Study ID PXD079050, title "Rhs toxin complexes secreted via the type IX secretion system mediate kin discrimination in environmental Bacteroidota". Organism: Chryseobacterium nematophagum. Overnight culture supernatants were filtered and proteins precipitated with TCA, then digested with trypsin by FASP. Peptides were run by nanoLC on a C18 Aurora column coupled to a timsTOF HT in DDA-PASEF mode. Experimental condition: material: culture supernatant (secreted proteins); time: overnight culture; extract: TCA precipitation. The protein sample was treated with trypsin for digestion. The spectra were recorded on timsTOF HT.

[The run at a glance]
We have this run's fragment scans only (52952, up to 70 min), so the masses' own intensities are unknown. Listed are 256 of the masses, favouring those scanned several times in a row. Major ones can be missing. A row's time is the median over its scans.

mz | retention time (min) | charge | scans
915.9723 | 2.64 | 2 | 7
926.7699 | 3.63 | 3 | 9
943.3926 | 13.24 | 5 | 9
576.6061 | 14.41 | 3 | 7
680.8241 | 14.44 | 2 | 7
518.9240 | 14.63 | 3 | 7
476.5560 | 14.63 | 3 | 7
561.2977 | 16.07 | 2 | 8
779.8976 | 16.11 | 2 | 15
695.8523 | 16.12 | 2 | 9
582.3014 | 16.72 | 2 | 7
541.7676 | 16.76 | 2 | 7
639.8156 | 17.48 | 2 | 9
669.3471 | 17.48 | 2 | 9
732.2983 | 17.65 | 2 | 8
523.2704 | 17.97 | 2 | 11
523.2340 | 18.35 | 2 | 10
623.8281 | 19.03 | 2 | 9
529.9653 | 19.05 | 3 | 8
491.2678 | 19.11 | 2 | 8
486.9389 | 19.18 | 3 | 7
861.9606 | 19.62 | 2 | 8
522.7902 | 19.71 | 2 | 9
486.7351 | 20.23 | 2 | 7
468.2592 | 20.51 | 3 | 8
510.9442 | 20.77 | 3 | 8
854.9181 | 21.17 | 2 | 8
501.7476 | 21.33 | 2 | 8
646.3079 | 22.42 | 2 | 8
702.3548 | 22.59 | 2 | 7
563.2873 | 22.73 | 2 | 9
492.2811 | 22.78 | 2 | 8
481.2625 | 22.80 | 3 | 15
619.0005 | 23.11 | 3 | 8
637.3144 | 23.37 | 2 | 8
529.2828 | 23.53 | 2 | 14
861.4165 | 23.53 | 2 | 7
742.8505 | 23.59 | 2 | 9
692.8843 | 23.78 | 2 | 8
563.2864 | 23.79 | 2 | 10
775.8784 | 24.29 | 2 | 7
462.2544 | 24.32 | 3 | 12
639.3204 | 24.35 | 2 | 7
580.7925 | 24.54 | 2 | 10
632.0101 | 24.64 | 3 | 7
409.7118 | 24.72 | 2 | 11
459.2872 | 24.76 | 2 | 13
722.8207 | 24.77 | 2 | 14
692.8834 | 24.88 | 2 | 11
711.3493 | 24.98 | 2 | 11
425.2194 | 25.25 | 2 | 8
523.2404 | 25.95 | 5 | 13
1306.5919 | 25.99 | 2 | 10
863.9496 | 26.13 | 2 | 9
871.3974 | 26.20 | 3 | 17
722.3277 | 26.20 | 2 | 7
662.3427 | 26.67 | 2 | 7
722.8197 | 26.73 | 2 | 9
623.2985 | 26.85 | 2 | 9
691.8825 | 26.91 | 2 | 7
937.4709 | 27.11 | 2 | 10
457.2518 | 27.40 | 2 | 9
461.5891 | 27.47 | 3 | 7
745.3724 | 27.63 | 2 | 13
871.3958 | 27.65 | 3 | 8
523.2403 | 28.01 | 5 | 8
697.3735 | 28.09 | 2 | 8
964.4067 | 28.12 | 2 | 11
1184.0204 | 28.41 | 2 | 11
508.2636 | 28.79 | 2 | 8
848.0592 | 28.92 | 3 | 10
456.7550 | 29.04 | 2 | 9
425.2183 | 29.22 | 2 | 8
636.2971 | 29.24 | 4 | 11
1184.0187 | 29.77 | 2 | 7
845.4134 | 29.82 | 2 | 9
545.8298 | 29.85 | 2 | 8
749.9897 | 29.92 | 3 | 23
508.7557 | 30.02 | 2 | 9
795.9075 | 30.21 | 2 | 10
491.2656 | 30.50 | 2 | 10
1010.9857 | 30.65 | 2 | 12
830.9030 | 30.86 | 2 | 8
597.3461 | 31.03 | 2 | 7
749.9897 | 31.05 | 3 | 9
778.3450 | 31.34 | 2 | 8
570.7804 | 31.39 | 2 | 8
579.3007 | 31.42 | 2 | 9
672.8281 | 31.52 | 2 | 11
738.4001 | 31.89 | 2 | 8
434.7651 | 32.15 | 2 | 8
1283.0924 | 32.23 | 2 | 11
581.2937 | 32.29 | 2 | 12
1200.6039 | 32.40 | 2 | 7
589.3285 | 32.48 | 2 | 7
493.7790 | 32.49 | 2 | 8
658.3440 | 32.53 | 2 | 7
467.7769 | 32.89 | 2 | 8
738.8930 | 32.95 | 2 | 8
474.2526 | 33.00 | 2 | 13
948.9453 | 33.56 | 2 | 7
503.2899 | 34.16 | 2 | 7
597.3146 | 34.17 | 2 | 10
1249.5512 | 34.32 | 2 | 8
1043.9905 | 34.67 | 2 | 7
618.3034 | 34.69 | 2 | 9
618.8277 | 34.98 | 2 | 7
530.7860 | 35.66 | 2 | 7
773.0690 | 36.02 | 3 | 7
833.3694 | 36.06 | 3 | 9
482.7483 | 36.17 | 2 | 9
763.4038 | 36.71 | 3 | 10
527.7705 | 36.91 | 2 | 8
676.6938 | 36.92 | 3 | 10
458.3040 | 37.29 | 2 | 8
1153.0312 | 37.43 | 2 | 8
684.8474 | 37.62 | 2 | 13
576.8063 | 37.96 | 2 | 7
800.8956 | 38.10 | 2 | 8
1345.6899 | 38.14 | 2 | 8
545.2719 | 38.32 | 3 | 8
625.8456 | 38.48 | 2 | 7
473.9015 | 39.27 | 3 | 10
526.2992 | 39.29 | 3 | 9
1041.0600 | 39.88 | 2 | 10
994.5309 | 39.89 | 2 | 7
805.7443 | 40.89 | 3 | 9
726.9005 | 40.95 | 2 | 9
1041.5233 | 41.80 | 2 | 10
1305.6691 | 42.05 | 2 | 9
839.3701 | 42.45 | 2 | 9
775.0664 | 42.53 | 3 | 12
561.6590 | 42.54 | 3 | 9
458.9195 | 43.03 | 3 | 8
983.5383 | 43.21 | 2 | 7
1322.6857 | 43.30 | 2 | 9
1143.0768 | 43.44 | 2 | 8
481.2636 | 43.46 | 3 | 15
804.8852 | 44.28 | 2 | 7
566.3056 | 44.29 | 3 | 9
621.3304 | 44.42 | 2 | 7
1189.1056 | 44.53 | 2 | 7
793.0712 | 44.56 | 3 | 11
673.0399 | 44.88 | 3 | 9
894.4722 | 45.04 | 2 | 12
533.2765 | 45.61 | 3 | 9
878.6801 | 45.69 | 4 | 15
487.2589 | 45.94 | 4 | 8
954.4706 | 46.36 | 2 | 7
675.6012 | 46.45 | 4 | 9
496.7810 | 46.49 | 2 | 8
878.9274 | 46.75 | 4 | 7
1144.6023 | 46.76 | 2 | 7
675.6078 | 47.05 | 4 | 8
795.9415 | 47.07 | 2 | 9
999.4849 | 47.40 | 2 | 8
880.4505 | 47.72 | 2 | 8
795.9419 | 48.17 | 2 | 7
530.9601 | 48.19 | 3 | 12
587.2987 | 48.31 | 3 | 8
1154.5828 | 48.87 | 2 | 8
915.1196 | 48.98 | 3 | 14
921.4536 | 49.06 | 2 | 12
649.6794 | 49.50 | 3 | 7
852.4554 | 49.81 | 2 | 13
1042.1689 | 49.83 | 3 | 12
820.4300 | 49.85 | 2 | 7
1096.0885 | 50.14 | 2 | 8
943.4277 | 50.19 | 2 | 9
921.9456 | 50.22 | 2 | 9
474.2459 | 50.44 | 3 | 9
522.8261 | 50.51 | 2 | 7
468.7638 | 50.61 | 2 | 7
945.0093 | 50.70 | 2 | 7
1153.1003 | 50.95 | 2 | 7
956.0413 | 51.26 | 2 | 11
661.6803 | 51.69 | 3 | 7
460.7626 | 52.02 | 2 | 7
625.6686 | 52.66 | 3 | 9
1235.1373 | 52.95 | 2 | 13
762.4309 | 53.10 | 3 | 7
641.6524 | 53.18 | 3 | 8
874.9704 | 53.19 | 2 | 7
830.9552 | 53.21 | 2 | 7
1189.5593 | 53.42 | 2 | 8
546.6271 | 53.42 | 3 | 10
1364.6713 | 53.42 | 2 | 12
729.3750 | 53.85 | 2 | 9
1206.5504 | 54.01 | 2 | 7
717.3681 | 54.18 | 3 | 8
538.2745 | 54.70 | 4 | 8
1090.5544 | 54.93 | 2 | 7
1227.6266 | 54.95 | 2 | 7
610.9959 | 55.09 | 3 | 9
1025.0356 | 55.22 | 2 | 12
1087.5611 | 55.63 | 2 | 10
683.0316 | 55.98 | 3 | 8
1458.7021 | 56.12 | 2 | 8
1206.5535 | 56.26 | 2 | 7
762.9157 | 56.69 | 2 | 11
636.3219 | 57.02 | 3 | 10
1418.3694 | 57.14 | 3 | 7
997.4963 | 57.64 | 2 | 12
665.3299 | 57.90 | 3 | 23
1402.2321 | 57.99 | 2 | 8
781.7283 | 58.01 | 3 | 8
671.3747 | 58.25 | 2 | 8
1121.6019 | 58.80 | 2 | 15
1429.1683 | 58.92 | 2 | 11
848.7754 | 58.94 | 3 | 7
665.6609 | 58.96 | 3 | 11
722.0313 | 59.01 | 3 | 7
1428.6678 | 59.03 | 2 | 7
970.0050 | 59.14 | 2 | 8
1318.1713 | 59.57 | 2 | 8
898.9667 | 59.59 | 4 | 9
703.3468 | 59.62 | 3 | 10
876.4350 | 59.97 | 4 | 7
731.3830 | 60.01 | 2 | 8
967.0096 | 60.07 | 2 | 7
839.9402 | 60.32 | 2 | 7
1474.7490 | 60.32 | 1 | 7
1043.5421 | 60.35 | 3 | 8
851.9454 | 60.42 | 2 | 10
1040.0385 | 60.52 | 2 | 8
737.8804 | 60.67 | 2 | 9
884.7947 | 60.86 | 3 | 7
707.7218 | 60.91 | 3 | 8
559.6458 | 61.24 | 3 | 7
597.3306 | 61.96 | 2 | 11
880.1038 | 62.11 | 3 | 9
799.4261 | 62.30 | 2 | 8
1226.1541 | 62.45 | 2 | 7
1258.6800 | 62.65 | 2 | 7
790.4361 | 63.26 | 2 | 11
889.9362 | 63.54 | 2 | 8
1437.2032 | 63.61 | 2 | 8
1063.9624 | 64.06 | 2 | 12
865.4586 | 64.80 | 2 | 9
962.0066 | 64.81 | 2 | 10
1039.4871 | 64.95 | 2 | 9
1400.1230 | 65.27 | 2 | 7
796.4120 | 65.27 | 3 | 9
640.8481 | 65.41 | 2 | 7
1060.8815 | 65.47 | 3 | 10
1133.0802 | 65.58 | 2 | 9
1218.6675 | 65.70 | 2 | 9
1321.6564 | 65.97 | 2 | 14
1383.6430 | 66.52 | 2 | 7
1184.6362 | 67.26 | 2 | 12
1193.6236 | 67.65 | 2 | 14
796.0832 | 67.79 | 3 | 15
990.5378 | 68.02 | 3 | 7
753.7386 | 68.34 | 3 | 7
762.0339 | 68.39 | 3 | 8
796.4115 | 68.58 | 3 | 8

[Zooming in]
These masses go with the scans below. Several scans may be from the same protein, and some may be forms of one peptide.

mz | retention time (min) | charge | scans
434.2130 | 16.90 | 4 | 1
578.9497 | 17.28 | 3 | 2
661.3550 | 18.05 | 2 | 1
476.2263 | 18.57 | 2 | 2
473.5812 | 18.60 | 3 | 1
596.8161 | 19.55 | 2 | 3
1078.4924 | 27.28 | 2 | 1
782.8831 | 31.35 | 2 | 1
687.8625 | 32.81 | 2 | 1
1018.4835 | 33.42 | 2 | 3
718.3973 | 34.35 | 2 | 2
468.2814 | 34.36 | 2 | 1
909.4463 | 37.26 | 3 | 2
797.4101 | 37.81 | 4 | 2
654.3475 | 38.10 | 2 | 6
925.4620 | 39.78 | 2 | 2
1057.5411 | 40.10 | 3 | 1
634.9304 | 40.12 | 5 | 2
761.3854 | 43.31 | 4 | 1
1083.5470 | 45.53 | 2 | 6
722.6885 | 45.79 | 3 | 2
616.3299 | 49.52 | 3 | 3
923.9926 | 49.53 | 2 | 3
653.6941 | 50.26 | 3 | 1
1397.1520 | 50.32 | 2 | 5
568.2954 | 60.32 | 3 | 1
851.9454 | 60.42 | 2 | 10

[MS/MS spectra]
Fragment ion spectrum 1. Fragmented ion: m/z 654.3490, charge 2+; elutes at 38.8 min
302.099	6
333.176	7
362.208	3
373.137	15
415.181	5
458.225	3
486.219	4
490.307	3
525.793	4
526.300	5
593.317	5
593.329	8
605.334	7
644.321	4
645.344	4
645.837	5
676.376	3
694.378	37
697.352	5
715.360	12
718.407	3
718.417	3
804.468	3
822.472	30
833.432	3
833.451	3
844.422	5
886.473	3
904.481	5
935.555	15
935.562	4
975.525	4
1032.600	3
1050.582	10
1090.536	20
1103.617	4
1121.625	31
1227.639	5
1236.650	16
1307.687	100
Identified fragments: 333.18 is y3; 593.33 is y5; 694.38 is y6; 822.47 is y7; 935.56 is y8; 1050.58 is y9; 525.79 is y9++; 1121.63 is y10; 1236.65 is y11; 373.14 is b4; 486.22 is b5; 715.36 is b7; 975.53 is b9; 1090.54 is b10; 676.38 is y6-H2O; 804.47 is y7-H2O; 1103.62 is y10-H2O; 697.35 is b7-H2O; 844.42 is b8-H2O; 458.23 is a5; 645.34 is precursor-H2O++; 645.84 is precursor-NH3++; 1307.69 is precursor; 302.10 is DAD internal; 362.21 is TFL internal; 415.18 is DADL internal; 526.30 is y9++ iso1
Interpretation: ADADLKTFLDAK
How sure: secure, 99%
Close rivals: none

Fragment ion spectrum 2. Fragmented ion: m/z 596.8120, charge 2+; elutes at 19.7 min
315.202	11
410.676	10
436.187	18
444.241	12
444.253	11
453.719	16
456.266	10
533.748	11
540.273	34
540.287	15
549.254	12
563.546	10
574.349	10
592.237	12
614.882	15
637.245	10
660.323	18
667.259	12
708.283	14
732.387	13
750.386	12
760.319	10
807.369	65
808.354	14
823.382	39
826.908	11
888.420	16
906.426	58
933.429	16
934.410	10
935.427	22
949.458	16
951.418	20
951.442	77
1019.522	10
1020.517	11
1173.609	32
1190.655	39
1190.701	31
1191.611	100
Identified fragments: 315.20 is y3; 444.24 is y4; 660.32 is y6; 823.38 is y7; 951.44 is y8; 540.27 is y9++; 949.46 is b8; 933.43 is y8-H2O; 934.41 is y8-NH3
Interpretation: LKQYTDEAPK
How sure: secure, 99%
Close rivals: none

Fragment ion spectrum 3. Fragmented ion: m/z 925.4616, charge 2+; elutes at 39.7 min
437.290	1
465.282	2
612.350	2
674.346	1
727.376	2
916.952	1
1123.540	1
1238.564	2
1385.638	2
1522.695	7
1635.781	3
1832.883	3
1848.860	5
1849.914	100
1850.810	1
Identified fragments: 674.35 is y6; 1123.54 is y10; 1238.56 is y11; 1385.64 is y12; 1522.70 is y13; 1635.78 is y14; 465.28 is b4; 612.35 is b5; 727.38 is b6; 437.29 is a4; 916.95 is precursor-NH3++; 1849.91 is precursor
Interpretation: ITLHFDSTNFEGNVQK
How sure: probable, 90%
Close rivals: none

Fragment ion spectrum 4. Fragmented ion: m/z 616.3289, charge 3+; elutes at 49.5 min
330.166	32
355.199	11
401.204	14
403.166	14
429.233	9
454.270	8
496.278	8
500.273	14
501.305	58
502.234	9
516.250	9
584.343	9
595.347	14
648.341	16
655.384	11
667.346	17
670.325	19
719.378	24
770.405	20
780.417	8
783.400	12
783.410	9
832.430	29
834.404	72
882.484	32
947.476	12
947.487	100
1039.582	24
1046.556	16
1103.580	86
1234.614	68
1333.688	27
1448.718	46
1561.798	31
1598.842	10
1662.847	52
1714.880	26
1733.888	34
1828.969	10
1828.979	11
Identified fragments: 501.31 is y4; 648.34 is y5; 719.38 is y6; 834.40 is y7; 947.49 is y8; 1046.56 is y9; 1103.58 is y10; 1234.61 is y11; 1333.69 is y12; 667.35 is y12++; 1448.72 is y13; 1561.80 is y14; 1662.85 is y15; 1733.89 is y16; 584.34 is y5-CH4SO; 655.38 is y6-CH4SO; 770.41 is y7-CH4SO; 1039.58 is y10-CH4SO; 1598.84 is y15-CH4SO; 496.28 is b5-H2O; 595.35 is b6-H2O; 783.41 is b8-H2O; 882.48 is b9-H2O; 330.17 is TLD internal; 355.20 is PEK internal; 401.20 is ATLD internal; 403.17 is DVMG internal; 429.23 is TLDV internal; 502.23 is M[+15.9949]PEK internal
Interpretation: IATLDVMGVLDAM[+15.9949]PEKK
How sure: secure, 99%
Close rivals: none

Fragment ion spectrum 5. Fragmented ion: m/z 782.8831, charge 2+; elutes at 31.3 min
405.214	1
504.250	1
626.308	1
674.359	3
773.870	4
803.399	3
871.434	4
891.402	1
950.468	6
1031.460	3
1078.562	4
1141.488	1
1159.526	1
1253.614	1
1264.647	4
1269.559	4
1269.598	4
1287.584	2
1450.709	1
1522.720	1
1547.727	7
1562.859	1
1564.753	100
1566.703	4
Identified fragments: 504.25 is y5; 674.36 is y7; 803.40 is y8; 950.47 is y9; 1078.56 is y10; 1264.65 is y11; 1450.71 is y13; 891.40 is b7; 773.87 is precursor-H2O++; 1564.75 is precursor
Interpretation: NGEWKFEAVGSGQR
How sure: secure, 99%
Close rivals: none

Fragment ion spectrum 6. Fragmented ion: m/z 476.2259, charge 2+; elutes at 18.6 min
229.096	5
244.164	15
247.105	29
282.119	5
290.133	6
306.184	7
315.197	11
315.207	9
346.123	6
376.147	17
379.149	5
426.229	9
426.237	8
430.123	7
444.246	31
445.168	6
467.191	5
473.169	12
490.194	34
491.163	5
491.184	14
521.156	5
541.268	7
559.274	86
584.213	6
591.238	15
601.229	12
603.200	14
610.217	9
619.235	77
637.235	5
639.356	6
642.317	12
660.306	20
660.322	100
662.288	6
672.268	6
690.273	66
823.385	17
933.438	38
Compared with scan 2, this peptide measures about 241.17 Da lighter. The peaks in common include scan 2's y3, y4, y6 and y7.
Identified fragments: 244.16 is y2; 315.21 is y3; 444.25 is y4; 559.27 is y5; 660.32 is y6; 823.39 is y7; 426.24 is y4-H2O; 541.27 is y5-H2O; 642.32 is y6-H2O; 376.15 is b3-NH3; 490.19 is b4-H2O; 619.24 is b5-H2O; 690.27 is b6-H2O; 346.12 is TDE internal
Interpretation: QYTDEAPK
How sure: secure, 99%
Close rivals: none

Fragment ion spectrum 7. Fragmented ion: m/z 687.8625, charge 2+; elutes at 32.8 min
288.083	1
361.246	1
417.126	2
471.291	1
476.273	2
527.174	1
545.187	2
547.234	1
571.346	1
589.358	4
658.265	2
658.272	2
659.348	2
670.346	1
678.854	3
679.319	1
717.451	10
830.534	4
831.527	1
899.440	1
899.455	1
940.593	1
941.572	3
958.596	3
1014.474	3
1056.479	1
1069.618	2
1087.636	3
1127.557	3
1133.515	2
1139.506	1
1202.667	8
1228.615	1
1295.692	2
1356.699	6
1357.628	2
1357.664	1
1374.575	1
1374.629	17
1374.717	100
Identified fragments: 361.25 is y3; 476.27 is y4; 589.36 is y5; 717.45 is y6; 830.53 is y7; 958.60 is y8; 1087.64 is y9; 1202.67 is y10; 659.35 is y11++; 288.08 is b3; 417.13 is b4; 545.19 is b5; 658.27 is b6; 899.44 is b8; 1014.47 is b9; 1127.56 is b10; 1228.62 is b11; 571.35 is y5-H2O; 940.59 is y8-H2O; 941.57 is y8-NH3; 471.29 is y8-NH3++; 1069.62 is y9-H2O; 527.17 is b5-H2O; 678.85 is precursor-H2O++; 1374.72 is precursor
Interpretation: GDDEQIKIDLTK
How sure: secure, 99%
Close rivals: none

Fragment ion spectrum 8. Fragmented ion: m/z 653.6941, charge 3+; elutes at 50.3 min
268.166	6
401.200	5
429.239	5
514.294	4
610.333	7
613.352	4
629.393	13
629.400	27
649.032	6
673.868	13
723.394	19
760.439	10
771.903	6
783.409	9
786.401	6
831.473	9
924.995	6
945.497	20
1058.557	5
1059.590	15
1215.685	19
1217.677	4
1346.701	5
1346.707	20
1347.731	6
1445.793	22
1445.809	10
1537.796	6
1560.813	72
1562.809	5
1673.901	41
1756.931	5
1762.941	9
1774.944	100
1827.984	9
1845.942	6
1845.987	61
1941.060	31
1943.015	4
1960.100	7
Against scan 4, this peptide measures about 112.10 Da heavier. Moved by the same mass: that scan's y5 to 760.44 (y6 here), y6 to 831.47 (y7 here), y8 to 1059.59 (y9 here), y10 to 1215.69 (y11 here), y11 to 1346.71 (y12 here).
Identified fragments: 629.40 is y5; 760.44 is y6; 831.47 is y7; 1059.59 is y9; 1215.69 is y11; 1346.71 is y12; 673.87 is y12++; 1445.79 is y13; 723.39 is y13++; 1560.81 is y14; 1673.90 is y15; 1774.94 is y16; 1845.99 is y17; 514.29 is b5; 613.35 is b6; 771.90 is y14-H2O++; 1756.93 is y16-H2O; 1827.98 is y17-H2O; 268.17 is b3-H2O; 783.41 is b8-H2O
Interpretation: IATLDVMGVLDAMPEKKK
How sure: secure, 99%
Close rivals: none

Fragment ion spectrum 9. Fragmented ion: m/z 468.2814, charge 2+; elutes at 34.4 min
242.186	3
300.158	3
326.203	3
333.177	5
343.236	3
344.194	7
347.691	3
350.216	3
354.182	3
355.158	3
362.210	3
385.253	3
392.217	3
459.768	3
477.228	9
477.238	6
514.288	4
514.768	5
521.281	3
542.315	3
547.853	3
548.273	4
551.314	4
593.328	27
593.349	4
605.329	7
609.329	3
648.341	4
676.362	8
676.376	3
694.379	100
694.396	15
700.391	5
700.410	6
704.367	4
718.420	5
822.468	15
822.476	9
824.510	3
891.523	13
Relative to scan 1, this peptide measures about 372.14 Da lighter. Recurring here: scan 1's y3, y5, y6 and y7.
Identified fragments: 333.18 is y3; 593.33 is y5; 694.38 is y6; 347.69 is y6++; 822.47 is y7; 242.19 is b2; 343.24 is b3; 718.42 is b6; 676.36 is y6-H2O; 326.20 is b3-NH3; 700.41 is b6-H2O; 459.77 is precursor-NH3++; 300.16 is LDA internal; 344.19 is TFL-H2O internal; 362.21 is TFL internal
Interpretation: LKTFLDAK
How sure: secure, 98%
Close rivals: none

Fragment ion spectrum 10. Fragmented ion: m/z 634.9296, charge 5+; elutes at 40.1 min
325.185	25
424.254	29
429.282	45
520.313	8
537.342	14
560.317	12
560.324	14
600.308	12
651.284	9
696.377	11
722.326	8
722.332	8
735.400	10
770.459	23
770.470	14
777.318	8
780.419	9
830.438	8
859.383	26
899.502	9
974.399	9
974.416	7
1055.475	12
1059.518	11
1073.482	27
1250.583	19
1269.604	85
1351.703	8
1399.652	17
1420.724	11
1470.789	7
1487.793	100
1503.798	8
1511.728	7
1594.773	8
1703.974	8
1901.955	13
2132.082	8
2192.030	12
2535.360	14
Identified fragments: 429.28 is y4; 560.32 is y5; 770.46 is y7; 899.50 is y8; 1487.79 is y13; 830.44 is y15++; 325.19 is b3; 424.25 is b4; 537.34 is b5; 1351.70 is b13; 1511.73 is b14; 1470.79 is y13-NH3; 520.31 is b5-NH3; 735.40 is b7-H2O; 1594.77 is b15-H2O
Interpretation: NPLVISEVKPGC[+57.0215]GC[+57.0215]TAPDFTKEPIMPGKK
How sure: probable, 90%
Close rivals: none

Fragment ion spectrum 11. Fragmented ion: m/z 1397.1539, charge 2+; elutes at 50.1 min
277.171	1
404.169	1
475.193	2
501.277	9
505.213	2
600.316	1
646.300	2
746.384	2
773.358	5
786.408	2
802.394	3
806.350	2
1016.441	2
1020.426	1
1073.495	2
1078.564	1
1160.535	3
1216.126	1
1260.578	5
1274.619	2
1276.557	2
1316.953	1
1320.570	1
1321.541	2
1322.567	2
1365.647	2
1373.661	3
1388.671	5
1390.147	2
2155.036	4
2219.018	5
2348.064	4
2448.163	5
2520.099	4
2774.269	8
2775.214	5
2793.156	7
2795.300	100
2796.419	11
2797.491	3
Identified fragments: nothing assigned
Interpretation: unidentified
Some peaks fit a peptide that may have been co-isolated: NMVTGAAQMDGAILVC[+57.0215]AATDGPM[+15.9949]PQTR, 2+, precursor 1396.65. Ions: 501.28 is y4; 773.36 is b8; 1160.54 is y11; 1260.58 is b13; 1320.57 is y12; 1373.66 is b14; 2219.02 is y21

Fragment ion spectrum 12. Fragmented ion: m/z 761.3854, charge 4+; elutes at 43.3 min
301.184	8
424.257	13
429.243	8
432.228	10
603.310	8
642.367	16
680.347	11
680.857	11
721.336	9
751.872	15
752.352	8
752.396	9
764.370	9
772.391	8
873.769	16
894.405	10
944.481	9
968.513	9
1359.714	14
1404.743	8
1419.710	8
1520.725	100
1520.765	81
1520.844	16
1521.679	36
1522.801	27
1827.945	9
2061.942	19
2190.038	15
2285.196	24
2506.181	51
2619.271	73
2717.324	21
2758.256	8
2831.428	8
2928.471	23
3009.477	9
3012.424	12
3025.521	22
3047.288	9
Relative to scan 10, the neutral mass is about 128.10 Da lighter. The peaks in common include scan 10's b4. Moved by the same mass: that scan's y4 to 301.18 (y3 here), y5 to 432.23 (y4 here), y7 to 642.37 (y6 here), y13 to 1359.71 (y12 here).
Identified fragments: 301.18 is y3; 432.23 is y4; 642.37 is y6; 1359.71 is y12; 680.35 is y12++; 2506.18 is y23; 2619.27 is y24; 873.77 is y24+++; 2831.43 is y26; 944.48 is y26+++; 2928.47 is y27; 424.26 is b4
Interpretation: NPLVISEVKPGC[+57.0215]GC[+57.0215]TAPDFTKEPIMPGK
How sure: probable, 90%
Close rivals: none

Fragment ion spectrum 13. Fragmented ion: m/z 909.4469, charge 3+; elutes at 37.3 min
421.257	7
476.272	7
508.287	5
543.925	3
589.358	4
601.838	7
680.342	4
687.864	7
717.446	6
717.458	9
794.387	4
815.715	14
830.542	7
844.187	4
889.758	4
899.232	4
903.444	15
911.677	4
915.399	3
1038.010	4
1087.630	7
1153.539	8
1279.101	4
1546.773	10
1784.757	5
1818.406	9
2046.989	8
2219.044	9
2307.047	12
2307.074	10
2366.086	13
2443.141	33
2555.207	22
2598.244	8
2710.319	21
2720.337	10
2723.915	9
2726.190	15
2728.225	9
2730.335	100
Compared with scan 7, the neutral mass is about 1351.61 Da heavier. Shared peaks include that scan's y4, y5, y6, y7 and y9. Moved by the same mass: scan 7's b9 to 2366.09 (b23 here).
Identified fragments: 476.27 is y4; 589.36 is y5; 717.45 is y6; 830.54 is y7; 1087.63 is y9; 601.84 is y10++; 687.86 is y12++; 1546.77 is y14; 2046.99 is y19; 2219.04 is y21; 1153.54 is y22++; 2443.14 is y23; 421.26 is b4; 508.29 is b5; 680.34 is b7; 794.39 is b8; 2366.09 is b23; 903.44 is precursor-H2O+++
Interpretation: AVIHSGDNLTGDGDGDDEQIKIDLTK
How sure: secure, 99%
Close rivals: none

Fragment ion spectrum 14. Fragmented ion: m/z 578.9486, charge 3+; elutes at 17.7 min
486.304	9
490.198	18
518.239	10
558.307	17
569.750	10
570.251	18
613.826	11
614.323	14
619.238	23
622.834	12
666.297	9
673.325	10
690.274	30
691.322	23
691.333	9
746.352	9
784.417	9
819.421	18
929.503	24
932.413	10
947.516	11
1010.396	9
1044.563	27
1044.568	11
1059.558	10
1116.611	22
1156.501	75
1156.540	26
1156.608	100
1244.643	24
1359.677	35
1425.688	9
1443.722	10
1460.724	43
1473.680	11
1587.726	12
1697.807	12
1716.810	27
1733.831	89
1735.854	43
Identified fragments: 691.32 is y6; 819.42 is y7; 947.52 is y8; 1044.57 is y9; 558.31 is y10++; 1244.64 is y11; 622.83 is y11++; 1359.68 is y12; 1460.72 is y13; 929.50 is y8-H2O; 613.83 is y11-H2O++; 614.32 is y11-H2O++ iso1
Interpretation: [-17.0265]-QYTDEAPKKTAEENK
How sure: secure, 99%
Close rivals: none

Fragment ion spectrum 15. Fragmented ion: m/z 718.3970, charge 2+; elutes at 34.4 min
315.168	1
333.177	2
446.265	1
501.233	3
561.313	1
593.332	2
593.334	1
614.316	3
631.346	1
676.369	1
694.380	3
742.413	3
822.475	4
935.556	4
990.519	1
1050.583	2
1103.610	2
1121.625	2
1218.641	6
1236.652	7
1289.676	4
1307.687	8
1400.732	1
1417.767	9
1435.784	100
Compared with scan 1, this peptide measures about 128.10 Da heavier. The peaks in common include scan 1's y3, y5, y6, y7, y8, y9, y10 and y11. Moved by the same mass: scan 1's b4 to 501.23 (b5 here), b5 to 614.32 (b6 here), b9 to 1103.61 (b10 here), b10 to 1218.64 (b11 here).
Identified fragments: 333.18 is y3; 446.27 is y4; 593.33 is y5; 694.38 is y6; 822.48 is y7; 935.56 is y8; 1050.58 is y9; 1121.63 is y10; 561.31 is y10++; 1236.65 is y11; 1307.69 is y12; 315.17 is b3; 501.23 is b5; 614.32 is b6; 742.41 is b7; 1103.61 is b10; 1218.64 is b11; 1289.68 is b12; 676.37 is y6-H2O; 1435.78 is precursor
Interpretation: KADADLKTFLDAK
How sure: secure, 99%
Close rivals: none

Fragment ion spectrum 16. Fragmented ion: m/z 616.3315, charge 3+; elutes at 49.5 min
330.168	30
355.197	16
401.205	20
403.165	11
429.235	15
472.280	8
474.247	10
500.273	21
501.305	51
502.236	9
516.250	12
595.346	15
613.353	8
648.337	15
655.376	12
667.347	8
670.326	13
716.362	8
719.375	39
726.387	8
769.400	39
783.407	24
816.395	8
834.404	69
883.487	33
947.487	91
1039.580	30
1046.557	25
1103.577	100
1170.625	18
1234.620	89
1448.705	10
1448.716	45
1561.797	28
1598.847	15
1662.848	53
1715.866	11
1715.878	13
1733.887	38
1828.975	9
Same precursor as scan 4 and at about the same time. The peaks in common include scan 4's y9, y10, y11, y12++, y13, y14, y15 and y16.
Identified fragments: 501.31 is y4; 648.34 is y5; 719.38 is y6; 834.40 is y7; 947.49 is y8; 474.25 is y8++; 1046.56 is y9; 1103.58 is y10; 1234.62 is y11; 667.35 is y12++; 1448.72 is y13; 1561.80 is y14; 1662.85 is y15; 1733.89 is y16; 613.35 is b6; 655.38 is y6-CH4SO; 816.40 is y7-H2O; 883.49 is y8-CH4SO; 1039.58 is y10-CH4SO; 1170.63 is y11-CH4SO; 1598.85 is y15-CH4SO; 1715.87 is y16-H2O; 595.35 is b6-H2O; 726.39 is b7-H2O; 783.41 is b8-H2O; 330.17 is TLD internal; 355.20 is PEK internal; 401.21 is ATLD internal; 403.17 is DVMG internal; 429.24 is TLDV internal; 502.24 is M[+15.9949]PEK internal
Interpretation: IATLDVMGVLDAM[+15.9949]PEKK
How sure: secure, 99%
Close rivals: none

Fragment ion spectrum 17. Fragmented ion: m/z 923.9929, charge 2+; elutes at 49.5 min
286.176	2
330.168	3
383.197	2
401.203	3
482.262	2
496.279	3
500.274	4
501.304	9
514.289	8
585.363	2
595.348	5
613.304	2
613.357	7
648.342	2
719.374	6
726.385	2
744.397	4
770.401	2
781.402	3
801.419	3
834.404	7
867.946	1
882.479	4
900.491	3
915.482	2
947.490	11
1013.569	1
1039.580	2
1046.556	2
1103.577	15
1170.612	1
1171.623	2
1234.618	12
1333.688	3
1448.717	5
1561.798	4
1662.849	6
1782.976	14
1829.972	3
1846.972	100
Same neutral mass as scan 16, at another charge and at about the same time. The peaks in common include scan 16's y7, y8, y9, y10, y11, y13, y14 and y15.
Identified fragments: 501.30 is y4; 648.34 is y5; 719.37 is y6; 834.40 is y7; 947.49 is y8; 1046.56 is y9; 1103.58 is y10; 1234.62 is y11; 1333.69 is y12; 1448.72 is y13; 1561.80 is y14; 781.40 is y14++; 1662.85 is y15; 286.18 is b3; 514.29 is b5; 613.36 is b6; 744.40 is b7; 801.42 is b8; 900.49 is b9; 1013.57 is b10; 770.40 is y7-CH4SO; 1039.58 is y10-CH4SO; 496.28 is b5-H2O; 595.35 is b6-H2O; 726.39 is b7-H2O; 882.48 is b9-H2O; 585.36 is a6; 915.48 is precursor-NH3++; 1846.97 is precursor; 330.17 is TLD internal; 401.20 is ATLD internal
Interpretation: IATLDVMGVLDAM[+15.9949]PEKK
How sure: secure, 99%
Close rivals: none

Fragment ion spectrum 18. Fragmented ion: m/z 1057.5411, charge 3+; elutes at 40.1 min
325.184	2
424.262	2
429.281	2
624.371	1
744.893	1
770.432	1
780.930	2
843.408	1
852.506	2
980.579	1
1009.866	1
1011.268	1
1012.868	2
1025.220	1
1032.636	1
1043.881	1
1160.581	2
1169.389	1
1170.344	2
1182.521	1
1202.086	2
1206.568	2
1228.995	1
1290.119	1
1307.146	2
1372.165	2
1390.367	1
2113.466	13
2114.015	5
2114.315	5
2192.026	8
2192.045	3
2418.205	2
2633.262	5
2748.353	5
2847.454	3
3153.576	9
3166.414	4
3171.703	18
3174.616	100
The same neutral mass as scan 10, in a different charge state and at about the same time. Recurring here: scan 10's b3, b4 and y4.
Identified fragments: 429.28 is y4; 2418.21 is y22; 325.18 is b3; 424.26 is b4; 624.37 is b6; 980.58 is b9
Interpretation: NPLVISEVKPGC[+57.0215]GC[+57.0215]TAPDFTKEPIMPGKK
How sure: uncertain, 60%
Close rivals: anything else [uncertain, 40%]

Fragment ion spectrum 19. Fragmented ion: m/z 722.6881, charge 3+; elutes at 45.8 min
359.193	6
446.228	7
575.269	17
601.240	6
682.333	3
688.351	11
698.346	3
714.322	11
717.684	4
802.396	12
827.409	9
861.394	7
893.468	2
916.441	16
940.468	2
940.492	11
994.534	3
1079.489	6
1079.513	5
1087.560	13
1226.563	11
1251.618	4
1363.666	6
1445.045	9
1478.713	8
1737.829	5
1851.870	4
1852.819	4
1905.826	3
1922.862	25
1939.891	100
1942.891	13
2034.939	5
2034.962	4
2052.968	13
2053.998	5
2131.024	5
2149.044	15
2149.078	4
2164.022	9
Identified fragments: 359.19 is y3; 446.23 is y4; 575.27 is y5; 688.35 is y6; 802.40 is y7; 916.44 is y8; 1226.56 is y10; 1737.83 is y14; 1939.89 is y16; 2052.97 is y17; 827.41 is b7; 940.49 is b8; 1087.56 is b9; 1478.71 is b12; 1922.86 is y16-NH3; 2034.96 is y17-H2O
Interpretation: LISDNHFIFYNNLESPDK
How sure: secure, 99%
Close rivals: none

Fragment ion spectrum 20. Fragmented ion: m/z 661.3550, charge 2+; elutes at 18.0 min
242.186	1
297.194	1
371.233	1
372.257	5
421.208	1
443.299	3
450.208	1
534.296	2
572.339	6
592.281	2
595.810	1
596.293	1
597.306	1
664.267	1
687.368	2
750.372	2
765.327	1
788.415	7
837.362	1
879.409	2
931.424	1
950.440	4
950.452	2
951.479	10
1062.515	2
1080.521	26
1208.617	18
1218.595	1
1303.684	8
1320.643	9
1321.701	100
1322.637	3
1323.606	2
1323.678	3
Identified fragments: 372.26 is y3; 443.30 is y4; 572.34 is y5; 687.37 is y6; 788.42 is y7; 951.48 is y8; 1080.52 is y9; 1208.62 is y10; 242.19 is b2; 371.23 is b3; 534.30 is b4; 750.37 is b6; 879.41 is b7; 950.45 is b8; 1062.52 is y9-H2O; 595.81 is y10-H2O++; 596.29 is y10-NH3++; 1321.70 is precursor; 297.19 is APK internal; 421.21 is KQ[+0.9840]Y internal
Interpretation: LKQ[+0.9840]YTDEAPKK
How sure: secure, 99%
Close rivals: none

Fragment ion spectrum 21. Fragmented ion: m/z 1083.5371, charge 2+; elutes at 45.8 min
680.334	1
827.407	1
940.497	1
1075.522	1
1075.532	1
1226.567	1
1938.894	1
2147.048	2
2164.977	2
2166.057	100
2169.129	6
Same neutral mass as scan 19, in a different charge state and at about the same time. The peaks in common include scan 19's b7, b8 and y10.
Identified fragments: 1226.57 is y10; 680.33 is b6; 827.41 is b7; 940.50 is b8; 2166.06 is precursor
Interpretation: LISDNHFIFYNNLESPDK
How sure: uncertain, 60%
Close rivals: anything else [uncertain, 40%]

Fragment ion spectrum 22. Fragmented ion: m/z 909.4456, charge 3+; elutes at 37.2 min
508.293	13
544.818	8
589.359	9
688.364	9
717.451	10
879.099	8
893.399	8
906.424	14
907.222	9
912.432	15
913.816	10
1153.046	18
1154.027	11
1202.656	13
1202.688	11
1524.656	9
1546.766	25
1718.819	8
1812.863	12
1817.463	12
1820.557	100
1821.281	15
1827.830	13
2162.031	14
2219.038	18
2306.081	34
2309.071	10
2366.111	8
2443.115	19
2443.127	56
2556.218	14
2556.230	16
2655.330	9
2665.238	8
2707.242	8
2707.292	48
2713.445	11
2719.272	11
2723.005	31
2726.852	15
Same precursor as scan 13 and at about the same time. Recurring here: scan 13's b5, b23, y5, y6, y14, y21 and y23.
Identified fragments: 589.36 is y5; 717.45 is y6; 1202.66 is y10; 1546.77 is y14; 1718.82 is y16; 2162.03 is y20; 2219.04 is y21; 2306.08 is y22; 2443.13 is y23; 2556.22 is y24; 508.29 is b5; 1524.66 is b16; 2366.11 is b23
Interpretation: AVIHSGDNLTGDGDGDDEQIKIDLTK
How sure: probable, 90%
Close rivals: none

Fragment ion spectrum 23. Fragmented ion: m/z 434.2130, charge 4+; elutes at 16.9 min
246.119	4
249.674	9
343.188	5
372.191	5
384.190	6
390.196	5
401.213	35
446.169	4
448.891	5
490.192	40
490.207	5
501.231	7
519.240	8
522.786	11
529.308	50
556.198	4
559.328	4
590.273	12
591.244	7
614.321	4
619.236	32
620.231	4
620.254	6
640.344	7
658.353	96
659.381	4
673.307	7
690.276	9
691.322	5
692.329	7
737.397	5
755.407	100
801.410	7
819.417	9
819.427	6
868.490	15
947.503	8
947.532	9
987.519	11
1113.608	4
Identified fragments: 390.20 is y3; 519.24 is y4; 590.27 is y5; 691.32 is y6; 819.42 is y7; 947.50 is y8; 522.79 is y9++; 619.24 is b5; 690.28 is b6; 448.89 is b12+++; 372.19 is y3-H2O; 501.23 is y4-H2O; 673.31 is y6-H2O; 801.41 is y7-H2O; 401.21 is y7-H2O++; 490.19 is b4-H2O
Interpretation: QYTDE[-18.0106]APKKTAEENK
How sure: outside chance, 35%
Close rivals: QYT[-18.0106]DEAPKKTAEENK [outside chance, 35%]; QYTD[-18.0106]EAPKKTAEENK [outside chance, 20%]; anything else [outside chance, 10%]

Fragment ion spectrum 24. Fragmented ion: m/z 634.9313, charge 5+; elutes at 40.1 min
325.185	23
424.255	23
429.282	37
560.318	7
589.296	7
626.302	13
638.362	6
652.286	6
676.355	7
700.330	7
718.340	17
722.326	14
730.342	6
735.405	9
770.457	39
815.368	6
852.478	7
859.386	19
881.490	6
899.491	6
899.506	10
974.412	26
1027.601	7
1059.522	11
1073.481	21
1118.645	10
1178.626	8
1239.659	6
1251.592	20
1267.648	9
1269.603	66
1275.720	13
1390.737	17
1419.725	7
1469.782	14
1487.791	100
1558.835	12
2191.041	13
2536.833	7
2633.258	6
The same precursor as scan 10 and at about the same time. Recurring here: scan 10's b3, b4, y4, y5, y7, y8 and y13.
Identified fragments: 429.28 is y4; 560.32 is y5; 770.46 is y7; 899.51 is y8; 1027.60 is y9; 1275.72 is y11; 638.36 is y11++; 1390.74 is y12; 1487.79 is y13; 1558.84 is y14; 626.30 is y17+++; 2191.04 is y20; 325.19 is b3; 424.26 is b4; 852.48 is b8; 676.36 is b13++; 881.49 is y8-H2O; 1469.78 is y13-H2O; 735.41 is b7-H2O; 589.30 is PDFTK internal; 718.34 is PDFTKE internal
Interpretation: NPLVISEVKPGC[+57.0215]GC[+57.0215]TAPDFTKEPIMPGKK
How sure: secure, 99%
Close rivals: none

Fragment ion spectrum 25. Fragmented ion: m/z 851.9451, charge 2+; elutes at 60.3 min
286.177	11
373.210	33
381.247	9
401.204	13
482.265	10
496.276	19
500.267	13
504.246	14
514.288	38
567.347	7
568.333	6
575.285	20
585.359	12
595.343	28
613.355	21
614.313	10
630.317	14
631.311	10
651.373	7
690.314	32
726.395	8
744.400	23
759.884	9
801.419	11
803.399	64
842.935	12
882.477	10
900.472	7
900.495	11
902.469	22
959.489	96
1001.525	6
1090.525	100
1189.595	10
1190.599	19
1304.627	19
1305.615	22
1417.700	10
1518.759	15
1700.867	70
Against scan 8, the neutral mass is about 256.18 Da lighter. Recurring here: scan 8's b5 and b6. Moved by the same mass: that scan's y5 to 373.21 (y3 here), y6 to 504.25 (y4 here), y7 to 575.29 (y5 here), y9 to 803.40 (y7 here), y11 to 959.49 (y9 here).
Identified fragments: 373.21 is y3; 504.25 is y4; 575.29 is y5; 690.31 is y6; 803.40 is y7; 902.47 is y8; 959.49 is y9; 1090.53 is y10; 1189.60 is y11; 1304.63 is y12; 1417.70 is y13; 1518.76 is y14; 759.88 is y14++; 286.18 is b3; 514.29 is b5; 613.36 is b6; 744.40 is b7; 801.42 is b8; 900.50 is b9; 381.25 is b4-H2O; 496.28 is b5-H2O; 595.34 is b6-H2O; 726.40 is b7-H2O; 882.48 is b9-H2O; 585.36 is a6; 842.94 is precursor-H2O++; 401.20 is ATLD internal
Interpretation: IATLDVMGVLDAMPEK
How sure: secure, 99%
Close rivals: none

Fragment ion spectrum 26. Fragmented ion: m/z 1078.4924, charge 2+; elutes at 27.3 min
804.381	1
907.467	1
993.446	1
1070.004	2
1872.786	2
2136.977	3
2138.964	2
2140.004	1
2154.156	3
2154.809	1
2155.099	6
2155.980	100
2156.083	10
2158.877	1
Identified fragments: 804.38 is y7; 1872.79 is y18; 993.45 is y19++; 907.47 is b9; 2155.98 is precursor
Interpretation: AVIHSGDNLTGDGDGDDEQIK
How sure: uncertain, 60%
Close rivals: anything else [uncertain, 40%]

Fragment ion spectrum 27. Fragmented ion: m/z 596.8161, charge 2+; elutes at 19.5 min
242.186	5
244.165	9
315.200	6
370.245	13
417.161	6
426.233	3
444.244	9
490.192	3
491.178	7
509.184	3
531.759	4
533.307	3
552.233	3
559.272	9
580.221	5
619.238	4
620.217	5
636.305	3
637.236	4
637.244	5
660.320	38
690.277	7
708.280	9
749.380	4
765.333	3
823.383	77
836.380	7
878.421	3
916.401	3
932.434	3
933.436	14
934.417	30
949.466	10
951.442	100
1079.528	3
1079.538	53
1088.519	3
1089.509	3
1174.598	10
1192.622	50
Same precursor as scan 2 and at about the same time. The peaks in common include scan 2's b8, y3, y4, y6, y7 and y8.
Identified fragments: 244.17 is y2; 315.20 is y3; 444.24 is y4; 559.27 is y5; 660.32 is y6; 823.38 is y7; 951.44 is y8; 1079.54 is y9; 242.19 is b2; 370.25 is b3; 533.31 is b4; 749.38 is b6; 878.42 is b7; 949.47 is b8; 426.23 is y4-H2O; 933.44 is y8-H2O; 934.42 is y8-NH3; 531.76 is y9-NH3++; 932.43 is b8-NH3; 1192.62 is precursor; 417.16 is TDEA internal; 509.18 is YTDE internal
Interpretation: LKQYTDEAPK
How sure: secure, 99%
Close rivals: none

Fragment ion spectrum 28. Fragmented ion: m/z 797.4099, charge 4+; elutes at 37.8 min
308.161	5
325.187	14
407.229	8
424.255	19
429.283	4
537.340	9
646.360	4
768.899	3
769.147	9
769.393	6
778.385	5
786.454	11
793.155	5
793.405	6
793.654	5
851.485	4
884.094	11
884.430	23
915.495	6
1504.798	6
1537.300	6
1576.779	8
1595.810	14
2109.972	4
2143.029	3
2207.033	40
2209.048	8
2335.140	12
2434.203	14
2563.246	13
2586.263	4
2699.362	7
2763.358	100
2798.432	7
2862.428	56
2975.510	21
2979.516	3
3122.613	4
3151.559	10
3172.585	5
Compared with scan 24, the neutral mass is about 15.99 Da heavier. Recurring here: scan 24's b3, b4 and y4. Shifted by that mass, divided by the ion's charge: that scan's y7 to 786.45, y8 to 915.50, y11++ to 646.36, y20 to 2207.03.
Identified fragments: 429.28 is y4; 786.45 is y7; 915.50 is y8; 646.36 is y11++; 2109.97 is y19; 2207.03 is y20; 2335.14 is y21; 2434.20 is y22; 2563.25 is y23; 884.09 is y24+++; 2763.36 is y25; 2862.43 is y26; 2975.51 is y27; 768.90 is y28++++; 325.19 is b3; 424.26 is b4; 537.34 is b5; 2143.03 is y20-CH4SO; 2586.26 is y24-CH4SO; 2699.36 is y25-CH4SO; 2798.43 is y26-CH4SO; 308.16 is b3-NH3; 407.23 is b4-NH3; 793.16 is precursor-NH3++++; 769.15 is y28++++ iso1; 769.39 is y28++++ iso2; 793.41 is precursor-NH3++++ iso1; 793.65 is precursor-NH3++++ iso2; 884.43 is y24+++ iso1
Interpretation: NPLVISEVKPGC[+57.0215]GC[+57.0215]TAPDFTKEPIM[+15.9949]PGKK
How sure: probable, 90%
Close rivals: none

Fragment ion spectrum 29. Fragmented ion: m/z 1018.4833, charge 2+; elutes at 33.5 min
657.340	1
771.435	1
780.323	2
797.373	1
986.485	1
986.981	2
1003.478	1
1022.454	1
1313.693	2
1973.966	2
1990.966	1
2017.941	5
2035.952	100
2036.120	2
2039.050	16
Identified fragments: 780.32 is y6; 1022.45 is y8; 797.37 is y13++; 771.44 is b7; 986.49 is precursor-CH4SO++; 2035.95 is precursor; 986.98 is precursor-CH4SO++ iso1
Interpretation: EAELSKLNEEINQM[+15.9949]Q[+0.9840]DK
How sure: outside chance, 30%
Close rivals: EAELSKLNEEINQ[+0.9840]M[+15.9949]QDK [outside chance, 30%]; EAELSKLNEEIN[+0.9840]QM[+15.9949]QDK [outside chance, 25%]

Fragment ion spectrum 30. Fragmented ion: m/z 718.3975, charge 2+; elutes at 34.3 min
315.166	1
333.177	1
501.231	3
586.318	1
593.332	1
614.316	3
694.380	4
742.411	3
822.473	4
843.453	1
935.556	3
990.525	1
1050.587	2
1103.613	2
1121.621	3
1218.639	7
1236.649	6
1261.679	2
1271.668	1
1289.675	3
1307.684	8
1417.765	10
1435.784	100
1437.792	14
Same precursor as scan 15 and at about the same time. The peaks in common include scan 15's y5, y6, y7, y8, y9, y10, y11 and y12.
Identified fragments: 333.18 is y3; 593.33 is y5; 694.38 is y6; 822.47 is y7; 935.56 is y8; 1050.59 is y9; 1121.62 is y10; 1236.65 is y11; 1307.68 is y12; 315.17 is b3; 501.23 is b5; 614.32 is b6; 742.41 is b7; 843.45 is b8; 990.53 is b9; 1103.61 is b10; 1218.64 is b11; 1289.68 is b12; 1271.67 is b12-H2O; 586.32 is a6; 1261.68 is a12; 1435.78 is precursor
Interpretation: KADADLKTFLDAK
How sure: secure, 99%
Close rivals: none

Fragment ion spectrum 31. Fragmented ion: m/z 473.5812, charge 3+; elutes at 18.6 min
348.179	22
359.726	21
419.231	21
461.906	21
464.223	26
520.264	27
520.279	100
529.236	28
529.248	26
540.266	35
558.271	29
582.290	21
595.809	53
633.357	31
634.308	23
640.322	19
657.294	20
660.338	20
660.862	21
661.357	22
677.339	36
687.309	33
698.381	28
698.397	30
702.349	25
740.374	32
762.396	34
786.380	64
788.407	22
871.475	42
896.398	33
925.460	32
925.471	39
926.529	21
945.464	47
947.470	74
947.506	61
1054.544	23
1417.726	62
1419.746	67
Identified fragments: 419.23 is y4; 520.28 is y5; 633.36 is y6; 762.40 is y7; 925.46 is y8; 595.81 is y10++; 660.34 is y11++; 786.38 is b6; 558.27 is EHKY internal
Interpretation: VEHKYEITNTGK
How sure: secure, 99%
Close rivals: none

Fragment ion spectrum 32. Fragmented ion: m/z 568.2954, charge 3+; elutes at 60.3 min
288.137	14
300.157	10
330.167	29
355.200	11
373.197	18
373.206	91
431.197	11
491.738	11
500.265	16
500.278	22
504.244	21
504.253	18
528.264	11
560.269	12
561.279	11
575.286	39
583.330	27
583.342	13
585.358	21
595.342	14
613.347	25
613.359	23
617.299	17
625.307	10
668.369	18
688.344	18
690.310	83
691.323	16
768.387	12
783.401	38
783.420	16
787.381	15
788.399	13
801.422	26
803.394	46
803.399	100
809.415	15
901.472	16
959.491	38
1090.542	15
Same neutral mass as scan 25, in a different charge state and at about the same time. Recurring here: that scan's b8, y3, y4, y5, y6, y7, y9 and y10.
Identified fragments: 373.21 is y3; 504.25 is y4; 575.29 is y5; 690.31 is y6; 803.40 is y7; 959.49 is y9; 1090.54 is y10; 613.36 is b6; 801.42 is b8; 355.20 is y3-H2O; 595.34 is b6-H2O; 783.40 is b8-H2O; 288.14 is VMG internal; 300.16 is LDA internal; 330.17 is TLD internal; 431.20 is LDAM internal
Interpretation: IATLDVMGVLDAMPEK
How sure: secure, 99%
Close rivals: none

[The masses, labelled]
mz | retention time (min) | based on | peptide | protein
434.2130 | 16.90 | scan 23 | QYTDE[-18.0106]APKKTAEENK (site uncertain) | OmpH family outer membrane protein (A0A3M7LE65)
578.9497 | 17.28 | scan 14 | [-17.0265]-QYTDEAPKKTAEENK | OmpH family outer membrane protein (A0A3M7LE65)
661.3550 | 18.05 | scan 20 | LKQ[+0.9840]YTDEAPKK | OmpH family outer membrane protein (A0A3M7LE65)
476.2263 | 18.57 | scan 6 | QYTDEAPK | OmpH family outer membrane protein (A0A3M7LE65)
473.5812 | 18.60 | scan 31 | VEHKYEITNTGK | DUF1573 domain-containing protein (A0A3M7L889)
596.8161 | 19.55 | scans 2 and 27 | LKQYTDEAPK | OmpH family outer membrane protein (A0A3M7LE65)
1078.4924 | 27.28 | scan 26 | AVIHSGDNLTGDGDGDDEQIK (uncertain) | TerD family protein (A0A3M7LAJ8), if the peptide is right
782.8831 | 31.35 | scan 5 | NGEWKFEAVGSGQR | TerD family protein (A0A3M7LAJ8)
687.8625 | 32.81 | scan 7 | GDDEQIKIDLTK | TerD family protein (A0A3M7LAJ8)
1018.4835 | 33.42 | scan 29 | EAELSKLNEEINQM[+15.9949]Q[+0.9840]DK (site uncertain) | OmpH family outer membrane protein (A0A3M7LE65)
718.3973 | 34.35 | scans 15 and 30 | KADADLKTFLDAK | OmpH family outer membrane protein (A0A3M7LE65)
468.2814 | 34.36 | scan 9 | LKTFLDAK | OmpH family outer membrane protein (A0A3M7LE65)
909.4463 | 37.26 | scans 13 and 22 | AVIHSGDNLTGDGDGDDEQIKIDLTK | TerD family protein (A0A3M7LAJ8)
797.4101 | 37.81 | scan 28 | NPLVISEVKPGC[+57.0215]GC[+57.0215]TAPDFTKEPIM[+15.9949]PGKK | DUF1573 domain-containing protein (A0A3M7L889)
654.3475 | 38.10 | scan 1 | ADADLKTFLDAK | OmpH family outer membrane protein (A0A3M7LE65)
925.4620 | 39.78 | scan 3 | ITLHFDSTNFEGNVQK | DUF1573 domain-containing protein (A0A3M7L889)
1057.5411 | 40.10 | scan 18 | NPLVISEVKPGC[+57.0215]GC[+57.0215]TAPDFTKEPIMPGKK (uncertain) | DUF1573 domain-containing protein (A0A3M7L889), if the peptide is right
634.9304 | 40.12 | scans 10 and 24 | NPLVISEVKPGC[+57.0215]GC[+57.0215]TAPDFTKEPIMPGKK | DUF1573 domain-containing protein (A0A3M7L889)
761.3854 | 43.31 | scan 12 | NPLVISEVKPGC[+57.0215]GC[+57.0215]TAPDFTKEPIMPGK | DUF1573 domain-containing protein (A0A3M7L889)
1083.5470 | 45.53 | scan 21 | LISDNHFIFYNNLESPDK (uncertain) | TerD family protein (A0A3M7LAJ8), if the peptide is right
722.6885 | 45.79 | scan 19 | LISDNHFIFYNNLESPDK | TerD family protein (A0A3M7LAJ8)
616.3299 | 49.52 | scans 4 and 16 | IATLDVMGVLDAM[+15.9949]PEKK | OmpH family outer membrane protein (A0A3M7LE65)
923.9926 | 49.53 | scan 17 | IATLDVMGVLDAM[+15.9949]PEKK | OmpH family outer membrane protein (A0A3M7LE65)
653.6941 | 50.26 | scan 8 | IATLDVMGVLDAMPEKKK | OmpH family outer membrane protein (A0A3M7LE65)
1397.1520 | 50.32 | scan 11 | not assigned | -
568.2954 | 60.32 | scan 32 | IATLDVMGVLDAMPEK | OmpH family outer membrane protein (A0A3M7LE65)
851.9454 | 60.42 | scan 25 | IATLDVMGVLDAMPEK | OmpH family outer membrane protein (A0A3M7LE65)

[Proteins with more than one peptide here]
- Scans 1, 2, 4, 6, 8, 9, 14, 15, 16, 17, 20, 23, 25, 27, 29, 30 and 32: 11 peptides of OmpH family outer membrane protein (D1631_04805, A0A3M7LE65). These scans cover residues 25-54, 69-85 and 88-104 of its 166 residues.
- Scans 3, 10, 12, 24, 28 and 31: 4 peptides of DUF1573 domain-containing protein (D1632_17555, A0A3M7L889). These scans cover residues 86-126 and 129-144 of its 167 residues. Scan 18 may belong here too.
- Scans 5, 7, 13, 19 and 22: 4 peptides of TerD family protein (D1632_16020, A0A3M7LAJ8). These scans cover residues 50-93 and 160-173 of its 184 residues. Scans 21 and 26 may belong here too.